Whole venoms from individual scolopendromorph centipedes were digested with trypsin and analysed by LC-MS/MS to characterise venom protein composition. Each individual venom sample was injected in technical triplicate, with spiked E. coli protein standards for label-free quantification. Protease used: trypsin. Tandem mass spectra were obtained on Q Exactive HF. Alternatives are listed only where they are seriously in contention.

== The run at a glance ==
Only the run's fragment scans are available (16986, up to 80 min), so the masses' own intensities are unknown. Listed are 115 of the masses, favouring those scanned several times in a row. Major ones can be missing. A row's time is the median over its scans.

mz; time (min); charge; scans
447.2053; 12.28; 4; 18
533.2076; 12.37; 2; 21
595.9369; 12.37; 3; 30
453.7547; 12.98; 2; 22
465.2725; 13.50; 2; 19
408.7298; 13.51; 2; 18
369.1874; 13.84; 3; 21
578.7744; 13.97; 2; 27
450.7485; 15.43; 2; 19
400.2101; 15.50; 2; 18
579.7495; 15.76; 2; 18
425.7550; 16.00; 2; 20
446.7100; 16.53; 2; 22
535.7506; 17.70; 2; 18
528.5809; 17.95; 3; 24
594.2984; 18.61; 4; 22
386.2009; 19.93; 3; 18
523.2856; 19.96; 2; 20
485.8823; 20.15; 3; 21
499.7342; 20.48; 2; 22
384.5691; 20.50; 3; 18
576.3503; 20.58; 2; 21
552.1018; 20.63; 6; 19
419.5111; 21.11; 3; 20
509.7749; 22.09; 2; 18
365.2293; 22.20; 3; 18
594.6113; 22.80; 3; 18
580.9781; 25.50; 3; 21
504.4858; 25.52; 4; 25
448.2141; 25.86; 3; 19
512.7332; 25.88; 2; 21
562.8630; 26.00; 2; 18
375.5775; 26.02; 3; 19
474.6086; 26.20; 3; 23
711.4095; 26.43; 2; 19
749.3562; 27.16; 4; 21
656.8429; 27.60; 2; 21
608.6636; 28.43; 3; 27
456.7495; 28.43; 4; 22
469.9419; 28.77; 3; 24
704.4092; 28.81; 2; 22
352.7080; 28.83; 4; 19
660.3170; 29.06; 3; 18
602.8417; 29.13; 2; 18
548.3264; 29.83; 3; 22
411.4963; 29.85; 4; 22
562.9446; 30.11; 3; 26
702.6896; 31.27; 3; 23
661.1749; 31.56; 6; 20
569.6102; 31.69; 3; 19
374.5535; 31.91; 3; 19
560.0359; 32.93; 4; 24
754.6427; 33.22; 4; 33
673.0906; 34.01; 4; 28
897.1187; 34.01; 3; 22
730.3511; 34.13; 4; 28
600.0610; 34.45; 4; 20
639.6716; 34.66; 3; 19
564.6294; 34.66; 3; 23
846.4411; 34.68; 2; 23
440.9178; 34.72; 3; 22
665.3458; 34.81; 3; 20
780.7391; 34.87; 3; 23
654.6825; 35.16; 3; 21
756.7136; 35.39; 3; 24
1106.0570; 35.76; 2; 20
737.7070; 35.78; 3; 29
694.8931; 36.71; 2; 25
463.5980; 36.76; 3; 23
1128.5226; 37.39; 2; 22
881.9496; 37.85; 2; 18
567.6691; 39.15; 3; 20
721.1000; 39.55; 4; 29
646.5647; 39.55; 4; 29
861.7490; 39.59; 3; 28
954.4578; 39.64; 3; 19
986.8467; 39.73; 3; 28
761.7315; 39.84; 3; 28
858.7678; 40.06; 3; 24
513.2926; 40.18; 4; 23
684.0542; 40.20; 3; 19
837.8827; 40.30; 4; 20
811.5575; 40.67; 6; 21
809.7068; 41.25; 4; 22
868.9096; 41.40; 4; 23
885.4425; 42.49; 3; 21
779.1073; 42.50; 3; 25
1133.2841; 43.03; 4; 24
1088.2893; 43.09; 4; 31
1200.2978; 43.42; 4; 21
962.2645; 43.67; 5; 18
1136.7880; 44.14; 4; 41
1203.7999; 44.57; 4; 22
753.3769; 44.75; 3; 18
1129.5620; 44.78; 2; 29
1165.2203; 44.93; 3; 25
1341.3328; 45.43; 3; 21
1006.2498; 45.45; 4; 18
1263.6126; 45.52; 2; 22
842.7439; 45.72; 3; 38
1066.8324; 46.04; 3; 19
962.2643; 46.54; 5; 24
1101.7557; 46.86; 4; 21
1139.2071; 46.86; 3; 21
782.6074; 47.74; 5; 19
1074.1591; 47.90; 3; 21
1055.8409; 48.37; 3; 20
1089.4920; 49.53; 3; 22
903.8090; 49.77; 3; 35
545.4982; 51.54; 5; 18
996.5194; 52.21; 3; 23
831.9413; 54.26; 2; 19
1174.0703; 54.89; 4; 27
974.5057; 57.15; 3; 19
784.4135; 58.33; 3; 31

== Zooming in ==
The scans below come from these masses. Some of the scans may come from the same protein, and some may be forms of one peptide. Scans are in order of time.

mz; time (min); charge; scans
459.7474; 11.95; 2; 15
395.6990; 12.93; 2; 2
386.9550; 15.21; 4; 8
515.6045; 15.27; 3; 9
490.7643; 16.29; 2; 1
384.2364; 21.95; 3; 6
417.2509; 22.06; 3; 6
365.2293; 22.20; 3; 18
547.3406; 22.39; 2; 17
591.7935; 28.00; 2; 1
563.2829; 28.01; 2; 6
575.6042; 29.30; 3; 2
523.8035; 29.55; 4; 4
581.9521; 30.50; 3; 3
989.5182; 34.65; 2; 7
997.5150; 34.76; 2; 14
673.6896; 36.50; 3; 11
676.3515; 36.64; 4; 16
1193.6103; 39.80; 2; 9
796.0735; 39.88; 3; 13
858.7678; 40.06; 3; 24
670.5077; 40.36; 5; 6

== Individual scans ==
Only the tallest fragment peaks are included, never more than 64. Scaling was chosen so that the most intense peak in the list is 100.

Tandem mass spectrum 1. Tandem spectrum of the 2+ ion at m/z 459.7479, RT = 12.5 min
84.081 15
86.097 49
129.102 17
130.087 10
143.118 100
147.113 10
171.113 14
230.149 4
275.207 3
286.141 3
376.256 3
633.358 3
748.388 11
Top hit: GLDEQTKK - 0.99
Peak assignments:
Imm-K-NH3 84.081
Imm-L/I 86.097
y(1)-H2O 129.102
y(1)-NH3 130.087
a(2) 143.118
y(1) 147.113
b(2) 171.113
int. TK 230.149
y(2) 275.207
b(3) 286.141
y(3) 376.256
y(5) 633.358
y(6) 748.388

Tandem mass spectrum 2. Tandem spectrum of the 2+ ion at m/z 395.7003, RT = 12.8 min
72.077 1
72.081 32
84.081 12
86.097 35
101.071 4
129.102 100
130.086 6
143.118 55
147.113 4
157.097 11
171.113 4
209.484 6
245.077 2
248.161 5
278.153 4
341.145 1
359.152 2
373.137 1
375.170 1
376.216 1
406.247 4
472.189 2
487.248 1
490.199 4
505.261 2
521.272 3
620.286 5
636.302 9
Relative to scan 1, this peptide measures about 128.10 Da lighter. The peaks in common include scan 1's b(2) and y(1). Moved by the same mass: that scan's y(3) to 248.161 (y(2) here), y(5) to 505.261 (y(4) here), y(6) to 620.286 (y(5) here).
Top hit: GLDEQTK - 0.99
Peak assignments:
Imm-K-NH3 84.081
Imm-L/I 86.097
Imm-Q 101.071
y(1)-H2O 129.102
y(1)-NH3 130.086
a(2) 143.118
y(1) 147.113
b(2) 171.113
y(2) 248.161
int. DEQ 373.137
y(3) 376.216
y(4)-H2O 487.248
y(4) 505.261
y(5) 620.286

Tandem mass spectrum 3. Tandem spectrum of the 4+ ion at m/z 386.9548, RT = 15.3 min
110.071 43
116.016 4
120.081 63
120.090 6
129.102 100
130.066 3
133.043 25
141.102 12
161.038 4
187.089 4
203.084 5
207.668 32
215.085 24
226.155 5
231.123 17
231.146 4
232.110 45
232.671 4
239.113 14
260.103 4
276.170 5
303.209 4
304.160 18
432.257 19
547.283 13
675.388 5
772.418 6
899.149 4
Top hit: C[Carbamidomethyl]VFKHTPKDERK - 0.99
Peak assignments:
Imm-H 110.071
Imm-F 120.081
y(1)-H2O 129.102
a(1) 133.043
int. PK 226.155
a(2) 232.110
int. HT 239.113
b(2) 260.103
int. FK 276.170
y(2) 303.209
y(3) 432.257
y(4) 547.283
y(5) 675.388
y(6) 772.418

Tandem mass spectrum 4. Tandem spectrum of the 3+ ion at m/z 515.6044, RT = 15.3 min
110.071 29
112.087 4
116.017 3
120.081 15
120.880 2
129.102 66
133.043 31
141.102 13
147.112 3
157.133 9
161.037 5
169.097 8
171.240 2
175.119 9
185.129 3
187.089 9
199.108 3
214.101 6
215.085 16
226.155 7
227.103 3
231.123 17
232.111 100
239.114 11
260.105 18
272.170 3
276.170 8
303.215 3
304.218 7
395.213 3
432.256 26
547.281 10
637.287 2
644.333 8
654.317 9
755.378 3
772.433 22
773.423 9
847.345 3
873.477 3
The same neutral mass as scan 3, in a different charge state and at about the same time. The peaks in common include that scan's b(2), y(2), y(3), y(4) and y(6).
Top hit: C[Carbamidomethyl]VFKHTPKDERK - 0.99
Peak assignments:
Imm-H 110.071
Imm-R-NH3 112.087
Imm-F 120.081
y(1)-H2O 129.102
a(1) 133.043
y(1) 147.112
int. TP 199.108
int. PK 226.155
a(2) 232.111
int. HT 239.114
b(2) 260.105
int. FK 276.170
y(2) 303.215
y(3) 432.256
y(4) 547.281
b(5)-H2O 654.317
y(6) 772.433
y(7) 873.477

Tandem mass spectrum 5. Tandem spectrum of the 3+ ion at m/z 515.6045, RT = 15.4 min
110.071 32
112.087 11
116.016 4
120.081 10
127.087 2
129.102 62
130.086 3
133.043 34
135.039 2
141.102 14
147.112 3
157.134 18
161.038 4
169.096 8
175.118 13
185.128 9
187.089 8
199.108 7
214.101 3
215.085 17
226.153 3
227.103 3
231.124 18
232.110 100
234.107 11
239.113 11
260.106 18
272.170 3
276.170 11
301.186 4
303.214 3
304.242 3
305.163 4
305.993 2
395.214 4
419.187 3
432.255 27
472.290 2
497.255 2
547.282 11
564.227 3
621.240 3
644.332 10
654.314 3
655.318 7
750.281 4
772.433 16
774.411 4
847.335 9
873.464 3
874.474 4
Same precursor as scan 4 and at about the same time. Shared peaks include that scan's b(2), y(1), y(2), y(3), y(4) and y(6).
Top hit: C[Carbamidomethyl]VFKHTPKDERK - 0.99
Peak assignments:
Imm-H 110.071
Imm-R-NH3 112.087
Imm-F 120.081
y(1)-H2O 129.102
y(1)-NH3 130.086
a(1) 133.043
y(1) 147.112
int. TP 199.108
int. PK 226.153
a(2) 232.110
int. HT 239.113
b(2) 260.106
int. FK 276.170
y(2) 303.214
y(3) 432.255
y(8)-NH3 2+ 497.255
y(4) 547.282
b(5)-H2O 654.314
y(6) 772.433

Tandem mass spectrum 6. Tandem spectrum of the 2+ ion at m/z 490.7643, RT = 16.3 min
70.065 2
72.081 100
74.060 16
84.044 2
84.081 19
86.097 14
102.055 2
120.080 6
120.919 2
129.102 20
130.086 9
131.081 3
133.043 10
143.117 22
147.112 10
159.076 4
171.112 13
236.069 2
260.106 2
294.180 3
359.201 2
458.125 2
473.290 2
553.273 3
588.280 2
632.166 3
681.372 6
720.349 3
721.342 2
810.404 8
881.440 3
Top hit: VAEKC[Carbamidomethyl]VFK - 0.99
Peak assignments:
Imm-V 72.081
Imm-E-H2O 84.044
Imm-K-NH3 84.081
Imm-E 102.055
Imm-F 120.080
y(1)-H2O 129.102
y(1)-NH3 130.086
Imm-C(cam) 133.043
a(2) 143.117
y(1) 147.112
b(2) 171.112
int. C[Carbamidomethyl]V 260.106
y(2) 294.180
y(4) 553.273
b(5) 588.280
y(5) 681.372
y(6) 810.404
y(7) 881.440

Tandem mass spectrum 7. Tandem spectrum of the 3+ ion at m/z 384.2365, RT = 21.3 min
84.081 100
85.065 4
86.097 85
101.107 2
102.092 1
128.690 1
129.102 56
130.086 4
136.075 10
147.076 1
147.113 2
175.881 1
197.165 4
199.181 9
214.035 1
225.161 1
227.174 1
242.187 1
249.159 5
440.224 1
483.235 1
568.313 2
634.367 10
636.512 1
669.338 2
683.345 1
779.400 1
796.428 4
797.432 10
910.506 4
Top hit: KLILDLH[Carbamidomethyl]NK - 0.70
Peak assignments:
Imm-K-NH3 84.081
Imm-L/I 86.097
a(1) 101.107
y(1)-H2O 129.102
y(1)-NH3 130.086
y(1) 147.113
b(2)-NH3 225.161
b(2) 242.187
y(4) 568.313
y(5) 683.345
y(6)-NH3 779.400
y(6) 796.428

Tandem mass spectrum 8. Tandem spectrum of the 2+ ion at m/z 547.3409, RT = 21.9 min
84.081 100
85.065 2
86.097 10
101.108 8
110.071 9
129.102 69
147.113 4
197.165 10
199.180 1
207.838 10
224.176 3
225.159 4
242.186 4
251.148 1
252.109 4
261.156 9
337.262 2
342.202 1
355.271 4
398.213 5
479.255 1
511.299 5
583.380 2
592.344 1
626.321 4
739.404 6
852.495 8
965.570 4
Top hit: KLILDLHNK - 0.99
Peak assignments:
Imm-K-NH3 84.081
Imm-L/I 86.097
a(1) 101.108
Imm-H 110.071
y(1)-H2O 129.102
y(1) 147.113
b(2)-H2O 224.176
b(2)-NH3 225.159
b(2) 242.186
y(2) 261.156
b(3)-H2O 337.262
int. ILD 342.202
b(3) 355.271
y(3) 398.213
y(4) 511.299
b(5) 583.380
y(5) 626.321
y(6) 739.404
y(7) 852.495
y(8) 965.570

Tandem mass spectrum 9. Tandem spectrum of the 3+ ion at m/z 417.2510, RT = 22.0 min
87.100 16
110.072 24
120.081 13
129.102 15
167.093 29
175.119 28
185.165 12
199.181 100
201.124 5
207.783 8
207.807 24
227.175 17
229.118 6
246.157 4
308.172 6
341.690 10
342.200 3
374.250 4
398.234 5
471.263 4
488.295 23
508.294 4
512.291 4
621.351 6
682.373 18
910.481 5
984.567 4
Top hit: LILDLH[Carbamidomethyl]NKAR - 0.90
Peak assignments:
Imm-H 110.072
y(1) 175.119
a(2) 199.181
int. LD-CO 201.124
b(2) 227.175
int. LD 229.118
y(2) 246.157
int. LH[Carbamidomethyl] 308.172
y(5) 2+ 341.690
int. ILD 342.200
y(3) 374.250
y(6) 2+ 398.234
y(4)-NH3 471.263
y(4) 488.295
y(8) 2+ 512.291
y(5) 682.373
y(7) 910.481

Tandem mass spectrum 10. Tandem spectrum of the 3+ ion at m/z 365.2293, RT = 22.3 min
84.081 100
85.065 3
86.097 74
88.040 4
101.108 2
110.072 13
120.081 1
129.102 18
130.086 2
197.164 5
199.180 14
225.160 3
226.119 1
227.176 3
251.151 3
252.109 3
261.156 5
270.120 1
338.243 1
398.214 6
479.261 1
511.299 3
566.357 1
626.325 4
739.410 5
Same neutral mass as scan 8, at another charge and at about the same time. The peaks in common include that scan's y(2), y(3), y(4), y(5) and y(6).
Top hit: KLILDLHNK - 0.99
Peak assignments:
Imm-K-NH3 84.081
Imm-L/I 86.097
Imm-D 88.040
a(1) 101.108
Imm-H 110.072
y(1)-H2O 129.102
y(1)-NH3 130.086
int. LI-CO 199.180
b(2)-NH3 225.160
int. LI 227.176
int. LH 251.151
int. HN 252.109
y(2) 261.156
b(3)-NH3 338.243
y(3) 398.214
int. LDLH 479.261
y(4) 511.299
b(5)-NH3 566.357
y(5) 626.325
y(6) 739.410

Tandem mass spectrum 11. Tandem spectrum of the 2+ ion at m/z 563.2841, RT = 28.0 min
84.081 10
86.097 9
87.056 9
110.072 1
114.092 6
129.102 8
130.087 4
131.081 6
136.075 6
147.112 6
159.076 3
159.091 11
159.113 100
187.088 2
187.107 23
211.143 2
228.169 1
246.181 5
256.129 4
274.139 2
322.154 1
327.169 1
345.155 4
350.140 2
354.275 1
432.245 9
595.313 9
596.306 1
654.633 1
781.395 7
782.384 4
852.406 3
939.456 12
Top hit: SVSAWYGEVK - 0.99
Peak assignments:
Imm-K-NH3 84.081
y(1)-H2O 129.102
y(1)-NH3 130.087
int. SA-CO 131.081
Imm-Y 136.075
y(1) 147.112
int. SA 159.076
Imm-W 159.091
a(2) 159.113
b(2) 187.107
y(2)-H2O 228.169
y(2) 246.181
b(3)-H2O 256.129
b(3) 274.139
b(4)-H2O 327.169
int. SAW 345.155
y(4) 432.245
y(5) 595.313
y(6) 781.395
y(8) 939.456

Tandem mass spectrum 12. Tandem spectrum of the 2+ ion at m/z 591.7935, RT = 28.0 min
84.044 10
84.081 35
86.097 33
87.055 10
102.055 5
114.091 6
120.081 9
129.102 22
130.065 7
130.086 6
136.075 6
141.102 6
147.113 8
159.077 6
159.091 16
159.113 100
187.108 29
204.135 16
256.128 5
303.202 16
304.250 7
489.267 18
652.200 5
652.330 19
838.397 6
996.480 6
Top hit: SVSAWYGE[Carbamidomethyl]VK - 0.45
Peak assignments:
Imm-K-NH3 84.081
y(1)-H2O 129.102
y(1)-NH3 130.086
Imm-Y 136.075
y(1) 147.113
int. SA 159.077
Imm-W 159.091
a(2) 159.113
b(2) 187.108
b(3)-H2O 256.128
y(4) 489.267
y(5) 652.330
y(8) 996.480

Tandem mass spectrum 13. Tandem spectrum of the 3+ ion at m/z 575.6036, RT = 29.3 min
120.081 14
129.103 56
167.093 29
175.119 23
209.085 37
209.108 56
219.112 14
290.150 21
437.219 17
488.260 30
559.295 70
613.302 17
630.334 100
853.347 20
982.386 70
Top hit: ELH[Carbamidomethyl]WDDEIAANAQR - 0.30 or [Carbamidomethyl]-ELHWDDEIAANAQR - 0.30 or E[Carbamidomethyl]LHWDDEIAANAQR - 0.05
Positional isomers that this scan does not fully resolve.
Peak assignments (first sequence):
y(1) 175.119
b(3) 2+ 219.112
b(3) 437.219
y(4) 488.260
y(5) 559.295
y(6)-NH3 613.302
y(6) 630.334
b(6) 853.347
b(7) 982.386

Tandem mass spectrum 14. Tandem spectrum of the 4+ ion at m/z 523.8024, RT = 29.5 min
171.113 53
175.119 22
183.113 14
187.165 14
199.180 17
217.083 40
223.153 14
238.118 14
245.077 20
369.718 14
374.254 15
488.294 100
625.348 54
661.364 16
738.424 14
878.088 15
Against scan 9, this peptide measures about 842.45 Da heavier. Recurring here: scan 9's y(1), y(3) and y(4).
Top hit: GLDEQTKKLILDLHNKAR - 0.90
Peak assignments:
b(2) 171.113
y(1) 175.119
int. DE-CO 217.083
int. DE 245.077
y(6) 2+ 369.718
y(3) 374.254
y(4) 488.294
y(5) 625.348
y(6) 738.424

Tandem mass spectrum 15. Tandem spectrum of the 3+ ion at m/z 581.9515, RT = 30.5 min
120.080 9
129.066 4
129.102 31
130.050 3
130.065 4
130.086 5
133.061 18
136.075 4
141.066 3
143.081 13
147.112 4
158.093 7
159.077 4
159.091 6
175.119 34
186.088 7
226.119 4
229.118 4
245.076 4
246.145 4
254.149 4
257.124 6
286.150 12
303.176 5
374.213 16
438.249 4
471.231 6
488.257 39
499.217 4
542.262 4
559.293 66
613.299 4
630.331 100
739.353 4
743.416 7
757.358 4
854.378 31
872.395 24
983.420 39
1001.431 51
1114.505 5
Top hit: [Carbamidomethyl]-ELRWDDEIAANAQR - 0.60 or E[Carbamidomethyl]LRWDDEIAANAQR - 0.10
Positional isomers that this scan does not fully resolve.
Peak assignments (first sequence):
int. AA 143.081
y(1)-NH3 158.093
a(1) 159.077
Imm-W 159.091
y(1) 175.119
int. AN 186.088
int. DE 245.076
int. AAN 257.124
y(2)-NH3 286.150
y(2) 303.176
y(3) 374.213
b(3)-H2O 438.249
y(4)-NH3 471.231
y(4) 488.257
y(5)-NH3 542.262
y(5) 559.293
y(6)-NH3 613.299
y(6) 630.331
b(5)-H2O 739.353
y(7) 743.416
b(5) 757.358
b(6)-H2O 854.378
b(6) 872.395
b(7)-H2O 983.420
b(7) 1001.431
b(8) 1114.505

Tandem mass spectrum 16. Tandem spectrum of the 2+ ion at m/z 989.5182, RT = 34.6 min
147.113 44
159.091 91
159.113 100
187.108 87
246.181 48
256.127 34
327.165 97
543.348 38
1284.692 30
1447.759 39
Against scan 11, the neutral mass is about 852.47 Da heavier. The peaks in common include that scan's b(2), y(1) and y(2).
Top hit: SVSAWYGEVKDVNPSIVK - 0.90
Peak assignments:
y(1) 147.113
Imm-W 159.091
a(2) 159.113
b(2) 187.108
y(2) 246.181
b(3)-H2O 256.127
b(4)-H2O 327.165
y(5) 543.348

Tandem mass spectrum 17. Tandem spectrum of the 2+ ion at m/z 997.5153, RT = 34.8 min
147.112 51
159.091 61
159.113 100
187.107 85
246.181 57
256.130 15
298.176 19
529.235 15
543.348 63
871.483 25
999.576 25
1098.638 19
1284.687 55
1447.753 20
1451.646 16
Top hit: SVSSWYGEVKDVNPSIVK - 0.90
Peak assignments:
y(1) 147.112
Imm-W 159.091
a(2) 159.113
b(2) 187.107
y(2) 246.181
b(3)-H2O 256.130
int. PSI 298.176
b(5)-H2O 529.235
y(5) 543.348
y(8) 871.483
y(9) 999.576
y(10) 1098.638
y(13) 1447.753

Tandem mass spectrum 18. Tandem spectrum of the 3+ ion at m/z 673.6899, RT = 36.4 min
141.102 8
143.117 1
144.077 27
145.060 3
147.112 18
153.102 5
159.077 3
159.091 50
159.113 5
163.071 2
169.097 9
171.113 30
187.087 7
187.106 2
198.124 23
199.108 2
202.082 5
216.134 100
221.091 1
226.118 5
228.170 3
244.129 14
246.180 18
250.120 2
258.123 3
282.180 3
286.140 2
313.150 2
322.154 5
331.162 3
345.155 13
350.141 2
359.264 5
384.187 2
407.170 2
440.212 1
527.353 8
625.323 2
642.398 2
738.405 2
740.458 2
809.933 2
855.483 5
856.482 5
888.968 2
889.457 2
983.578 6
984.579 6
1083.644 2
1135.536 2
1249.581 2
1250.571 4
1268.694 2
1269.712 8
Top hit: [Carbamidomethyl]-SVSAWYGEVKDVNPAIVK - 0.90
Peak assignments:
int. PA-CO 141.102
b(1) 145.060
y(1) 147.112
int. SA 159.077
Imm-W 159.091
int. VS-CO 159.113
int. PA 169.097
int. VS 187.106
a(2) 216.134
int. YG 221.091
b(2)-H2O 226.118
y(2)-H2O 228.170
b(2) 244.129
y(2) 246.180
int. AW 258.123
int. PAI 282.180
int. GEV 286.140
b(3)-H2O 313.150
b(3) 331.162
int. SAW 345.155
y(3) 359.264
b(4)-H2O 384.187
int. WYG 407.170
y(5) 527.353
y(7) 740.458
y(8) 855.483
y(8) iso1 856.482
y(9) 983.578
y(9) iso1 984.579

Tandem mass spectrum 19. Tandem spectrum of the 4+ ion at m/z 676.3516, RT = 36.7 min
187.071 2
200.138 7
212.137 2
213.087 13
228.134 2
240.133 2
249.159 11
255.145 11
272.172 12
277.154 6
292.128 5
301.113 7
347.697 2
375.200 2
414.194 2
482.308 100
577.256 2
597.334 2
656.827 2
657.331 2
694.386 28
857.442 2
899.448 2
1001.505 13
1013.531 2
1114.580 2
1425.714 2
Top hit: KTSKYQYLGENIYIGSYPDPIPR - 0.90
Peak assignments:
int. GE 187.071
int. NI-CO 200.138
b(2)-H2O 212.137
int. PD 213.087
int. NI 228.134
int. YL-CO 249.159
y(2)-NH3 255.145
y(2) 272.172
int. YL 277.154
int. YQ 292.128
int. GEN 301.113
y(6) 2+ 347.697
int. LGEN 414.194
y(4) 482.308
y(5) 597.334
b(11) 2+ 656.827
b(11) 2+ iso1 657.331
y(6) 694.386
y(7) 857.442
b(7) 899.448
y(9) 1001.505
y(10) 1114.580
b(12) 1425.714

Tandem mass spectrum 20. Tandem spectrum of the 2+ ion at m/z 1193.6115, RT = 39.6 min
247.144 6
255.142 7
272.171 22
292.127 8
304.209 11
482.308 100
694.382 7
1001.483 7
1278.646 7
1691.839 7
Relative to scan 19, this peptide measures about 316.17 Da lighter. Recurring here: that scan's y(2), y(4) and y(6).
Top hit: KYQYLGENIYIGSYPDPIPR - 0.60
Peak assignments:
y(2)-NH3 255.142
y(2) 272.171
int. YQ 292.127
y(4) 482.308
y(6) 694.382
b(17) 2+ 1001.483

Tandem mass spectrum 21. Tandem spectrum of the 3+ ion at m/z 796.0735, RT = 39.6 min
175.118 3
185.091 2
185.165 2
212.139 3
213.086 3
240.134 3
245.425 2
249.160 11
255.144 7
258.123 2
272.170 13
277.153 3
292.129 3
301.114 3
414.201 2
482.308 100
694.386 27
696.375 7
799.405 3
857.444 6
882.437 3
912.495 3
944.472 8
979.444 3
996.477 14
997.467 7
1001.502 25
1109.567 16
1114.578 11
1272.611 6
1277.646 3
Relative to scan 19, this peptide measures about 316.18 Da lighter. Shared peaks include scan 19's y(2), y(4), y(6), y(7), y(9) and y(10).
Top hit: KYQYLGENIYIGSYPDPIPR - 0.99
Peak assignments:
y(1) 175.118
int. PD-CO 185.091
int. PD 213.086
int. YL-CO 249.160
y(2)-NH3 255.144
y(2) 272.170
int. YL 277.153
int. YQ 292.129
int. GEN 301.114
y(4) 482.308
y(6) 694.386
b(5) 696.375
y(7) 857.444
b(7) 882.437
y(8) 944.472
b(8)-NH3 979.444
b(8) 996.477
y(9) 1001.502
b(9) 1109.567
y(10) 1114.578
b(10) 1272.611
y(11) 1277.646

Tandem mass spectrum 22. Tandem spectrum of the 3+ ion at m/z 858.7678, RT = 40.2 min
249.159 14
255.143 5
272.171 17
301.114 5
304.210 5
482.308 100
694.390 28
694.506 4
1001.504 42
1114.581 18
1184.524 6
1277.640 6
Compared with scan 19, this peptide measures about 128.10 Da lighter. Shared peaks include scan 19's y(2), y(4), y(6), y(9) and y(10).
Top hit: TSKYQYLGENIYIGSYPDPIPR - 0.90
Peak assignments:
y(2)-NH3 255.143
y(2) 272.171
int. GEN 301.114
y(4) 482.308
y(6) 694.390
y(9) 1001.504
y(10) 1114.581
y(11) 1277.640

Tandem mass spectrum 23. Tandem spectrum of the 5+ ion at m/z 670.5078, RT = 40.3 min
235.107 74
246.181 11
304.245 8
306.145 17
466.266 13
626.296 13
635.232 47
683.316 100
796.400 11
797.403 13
Top hit: KSFASSGGPMIGHYTQMVWGETEALGC[Carbamidomethyl]GYVK - 0.60
Peak assignments:
int. SF 235.107
y(2) 246.181
int. SFA 306.145
y(4) 466.266
y(5) 626.296
y(6) 683.316
y(7) 796.400

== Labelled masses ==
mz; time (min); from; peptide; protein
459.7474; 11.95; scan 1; GLDEQTKK; Cysteine-rich venom protein (A0A646QI21)
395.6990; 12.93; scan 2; GLDEQTK; Cysteine-rich venom protein (A0A646QI21)
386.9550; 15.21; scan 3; C[Carbamidomethyl]VFKHTPKDERK; Cysteine-rich venom protein (A0A646QI21)
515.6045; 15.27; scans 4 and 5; C[Carbamidomethyl]VFKHTPKDERK; Cysteine-rich venom protein (A0A646QI21)
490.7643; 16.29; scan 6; VAEKC[Carbamidomethyl]VFK; Cysteine-rich venom protein (A0A646QI21)
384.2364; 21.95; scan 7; KLILDLH[Carbamidomethyl]NK (uncertain); Cysteine-rich venom protein (A0A646QI21), if the peptide is right
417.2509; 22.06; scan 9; LILDLH[Carbamidomethyl]NKAR; Cysteine-rich venom protein (A0A646QI21)
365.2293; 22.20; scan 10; KLILDLHNK; Cysteine-rich venom protein (A0A646QI21)
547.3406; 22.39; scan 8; KLILDLHNK; Cysteine-rich venom protein (A0A646QI21)
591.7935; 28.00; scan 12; SVSAWYGE[Carbamidomethyl]VK (only a guess); a variant or close relative of Cysteine-rich venom protein (A0A646QI21), if the peptide is right
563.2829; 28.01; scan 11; SVSAWYGEVK; a variant or close relative of Cysteine-rich venom protein (A0A646QI21)
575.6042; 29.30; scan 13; ELH[Carbamidomethyl]WDDEIAANAQR (only a guess); a variant or close relative of Cysteine-rich venom protein (A0A646QI21), if the peptide is right
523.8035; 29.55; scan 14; GLDEQTKKLILDLHNKAR; Cysteine-rich venom protein (A0A646QI21)
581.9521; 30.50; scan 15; [Carbamidomethyl]-ELRWDDEIAANAQR (uncertain); Cysteine-rich venom protein (A0A646QI21), if the peptide is right
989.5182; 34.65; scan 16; SVSAWYGEVKDVNPSIVK; a variant or close relative of Cysteine-rich venom protein (A0A646QI21)
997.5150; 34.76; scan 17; SVSSWYGEVKDVNPSIVK; Cysteine-rich venom protein (A0A646QI21)
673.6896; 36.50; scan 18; [Carbamidomethyl]-SVSAWYGEVKDVNPAIVK; a variant or close relative of Cysteine-rich venom protein (A0A646QI21)
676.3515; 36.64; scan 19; KTSKYQYLGENIYIGSYPDPIPR; Cysteine-rich venom protein (A0A646QI21)
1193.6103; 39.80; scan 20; KYQYLGENIYIGSYPDPIPR (uncertain); Cysteine-rich venom protein (A0A646QI21), if the peptide is right
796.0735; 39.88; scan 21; KYQYLGENIYIGSYPDPIPR; Cysteine-rich venom protein (A0A646QI21)
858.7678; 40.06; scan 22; TSKYQYLGENIYIGSYPDPIPR; Cysteine-rich venom protein (A0A646QI21)
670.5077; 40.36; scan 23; KSFASSGGPMIGHYTQMVWGETEALGC[Carbamidomethyl]GYVK (uncertain); Cysteine-rich venom protein (A0A646QI21), if the peptide is right

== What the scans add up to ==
- Scans 1, 2, 3, 4, 5, 6, 8, 9, 10, 11, 14, 16, 17, 18, 19, 21 and 22: 14 peptides of Cysteine-rich venom protein (A0A646QI21, Hemiscolopendra marginata) or of its close relatives. Scans 7, 12, 13, 15, 20 and 23 may belong here too.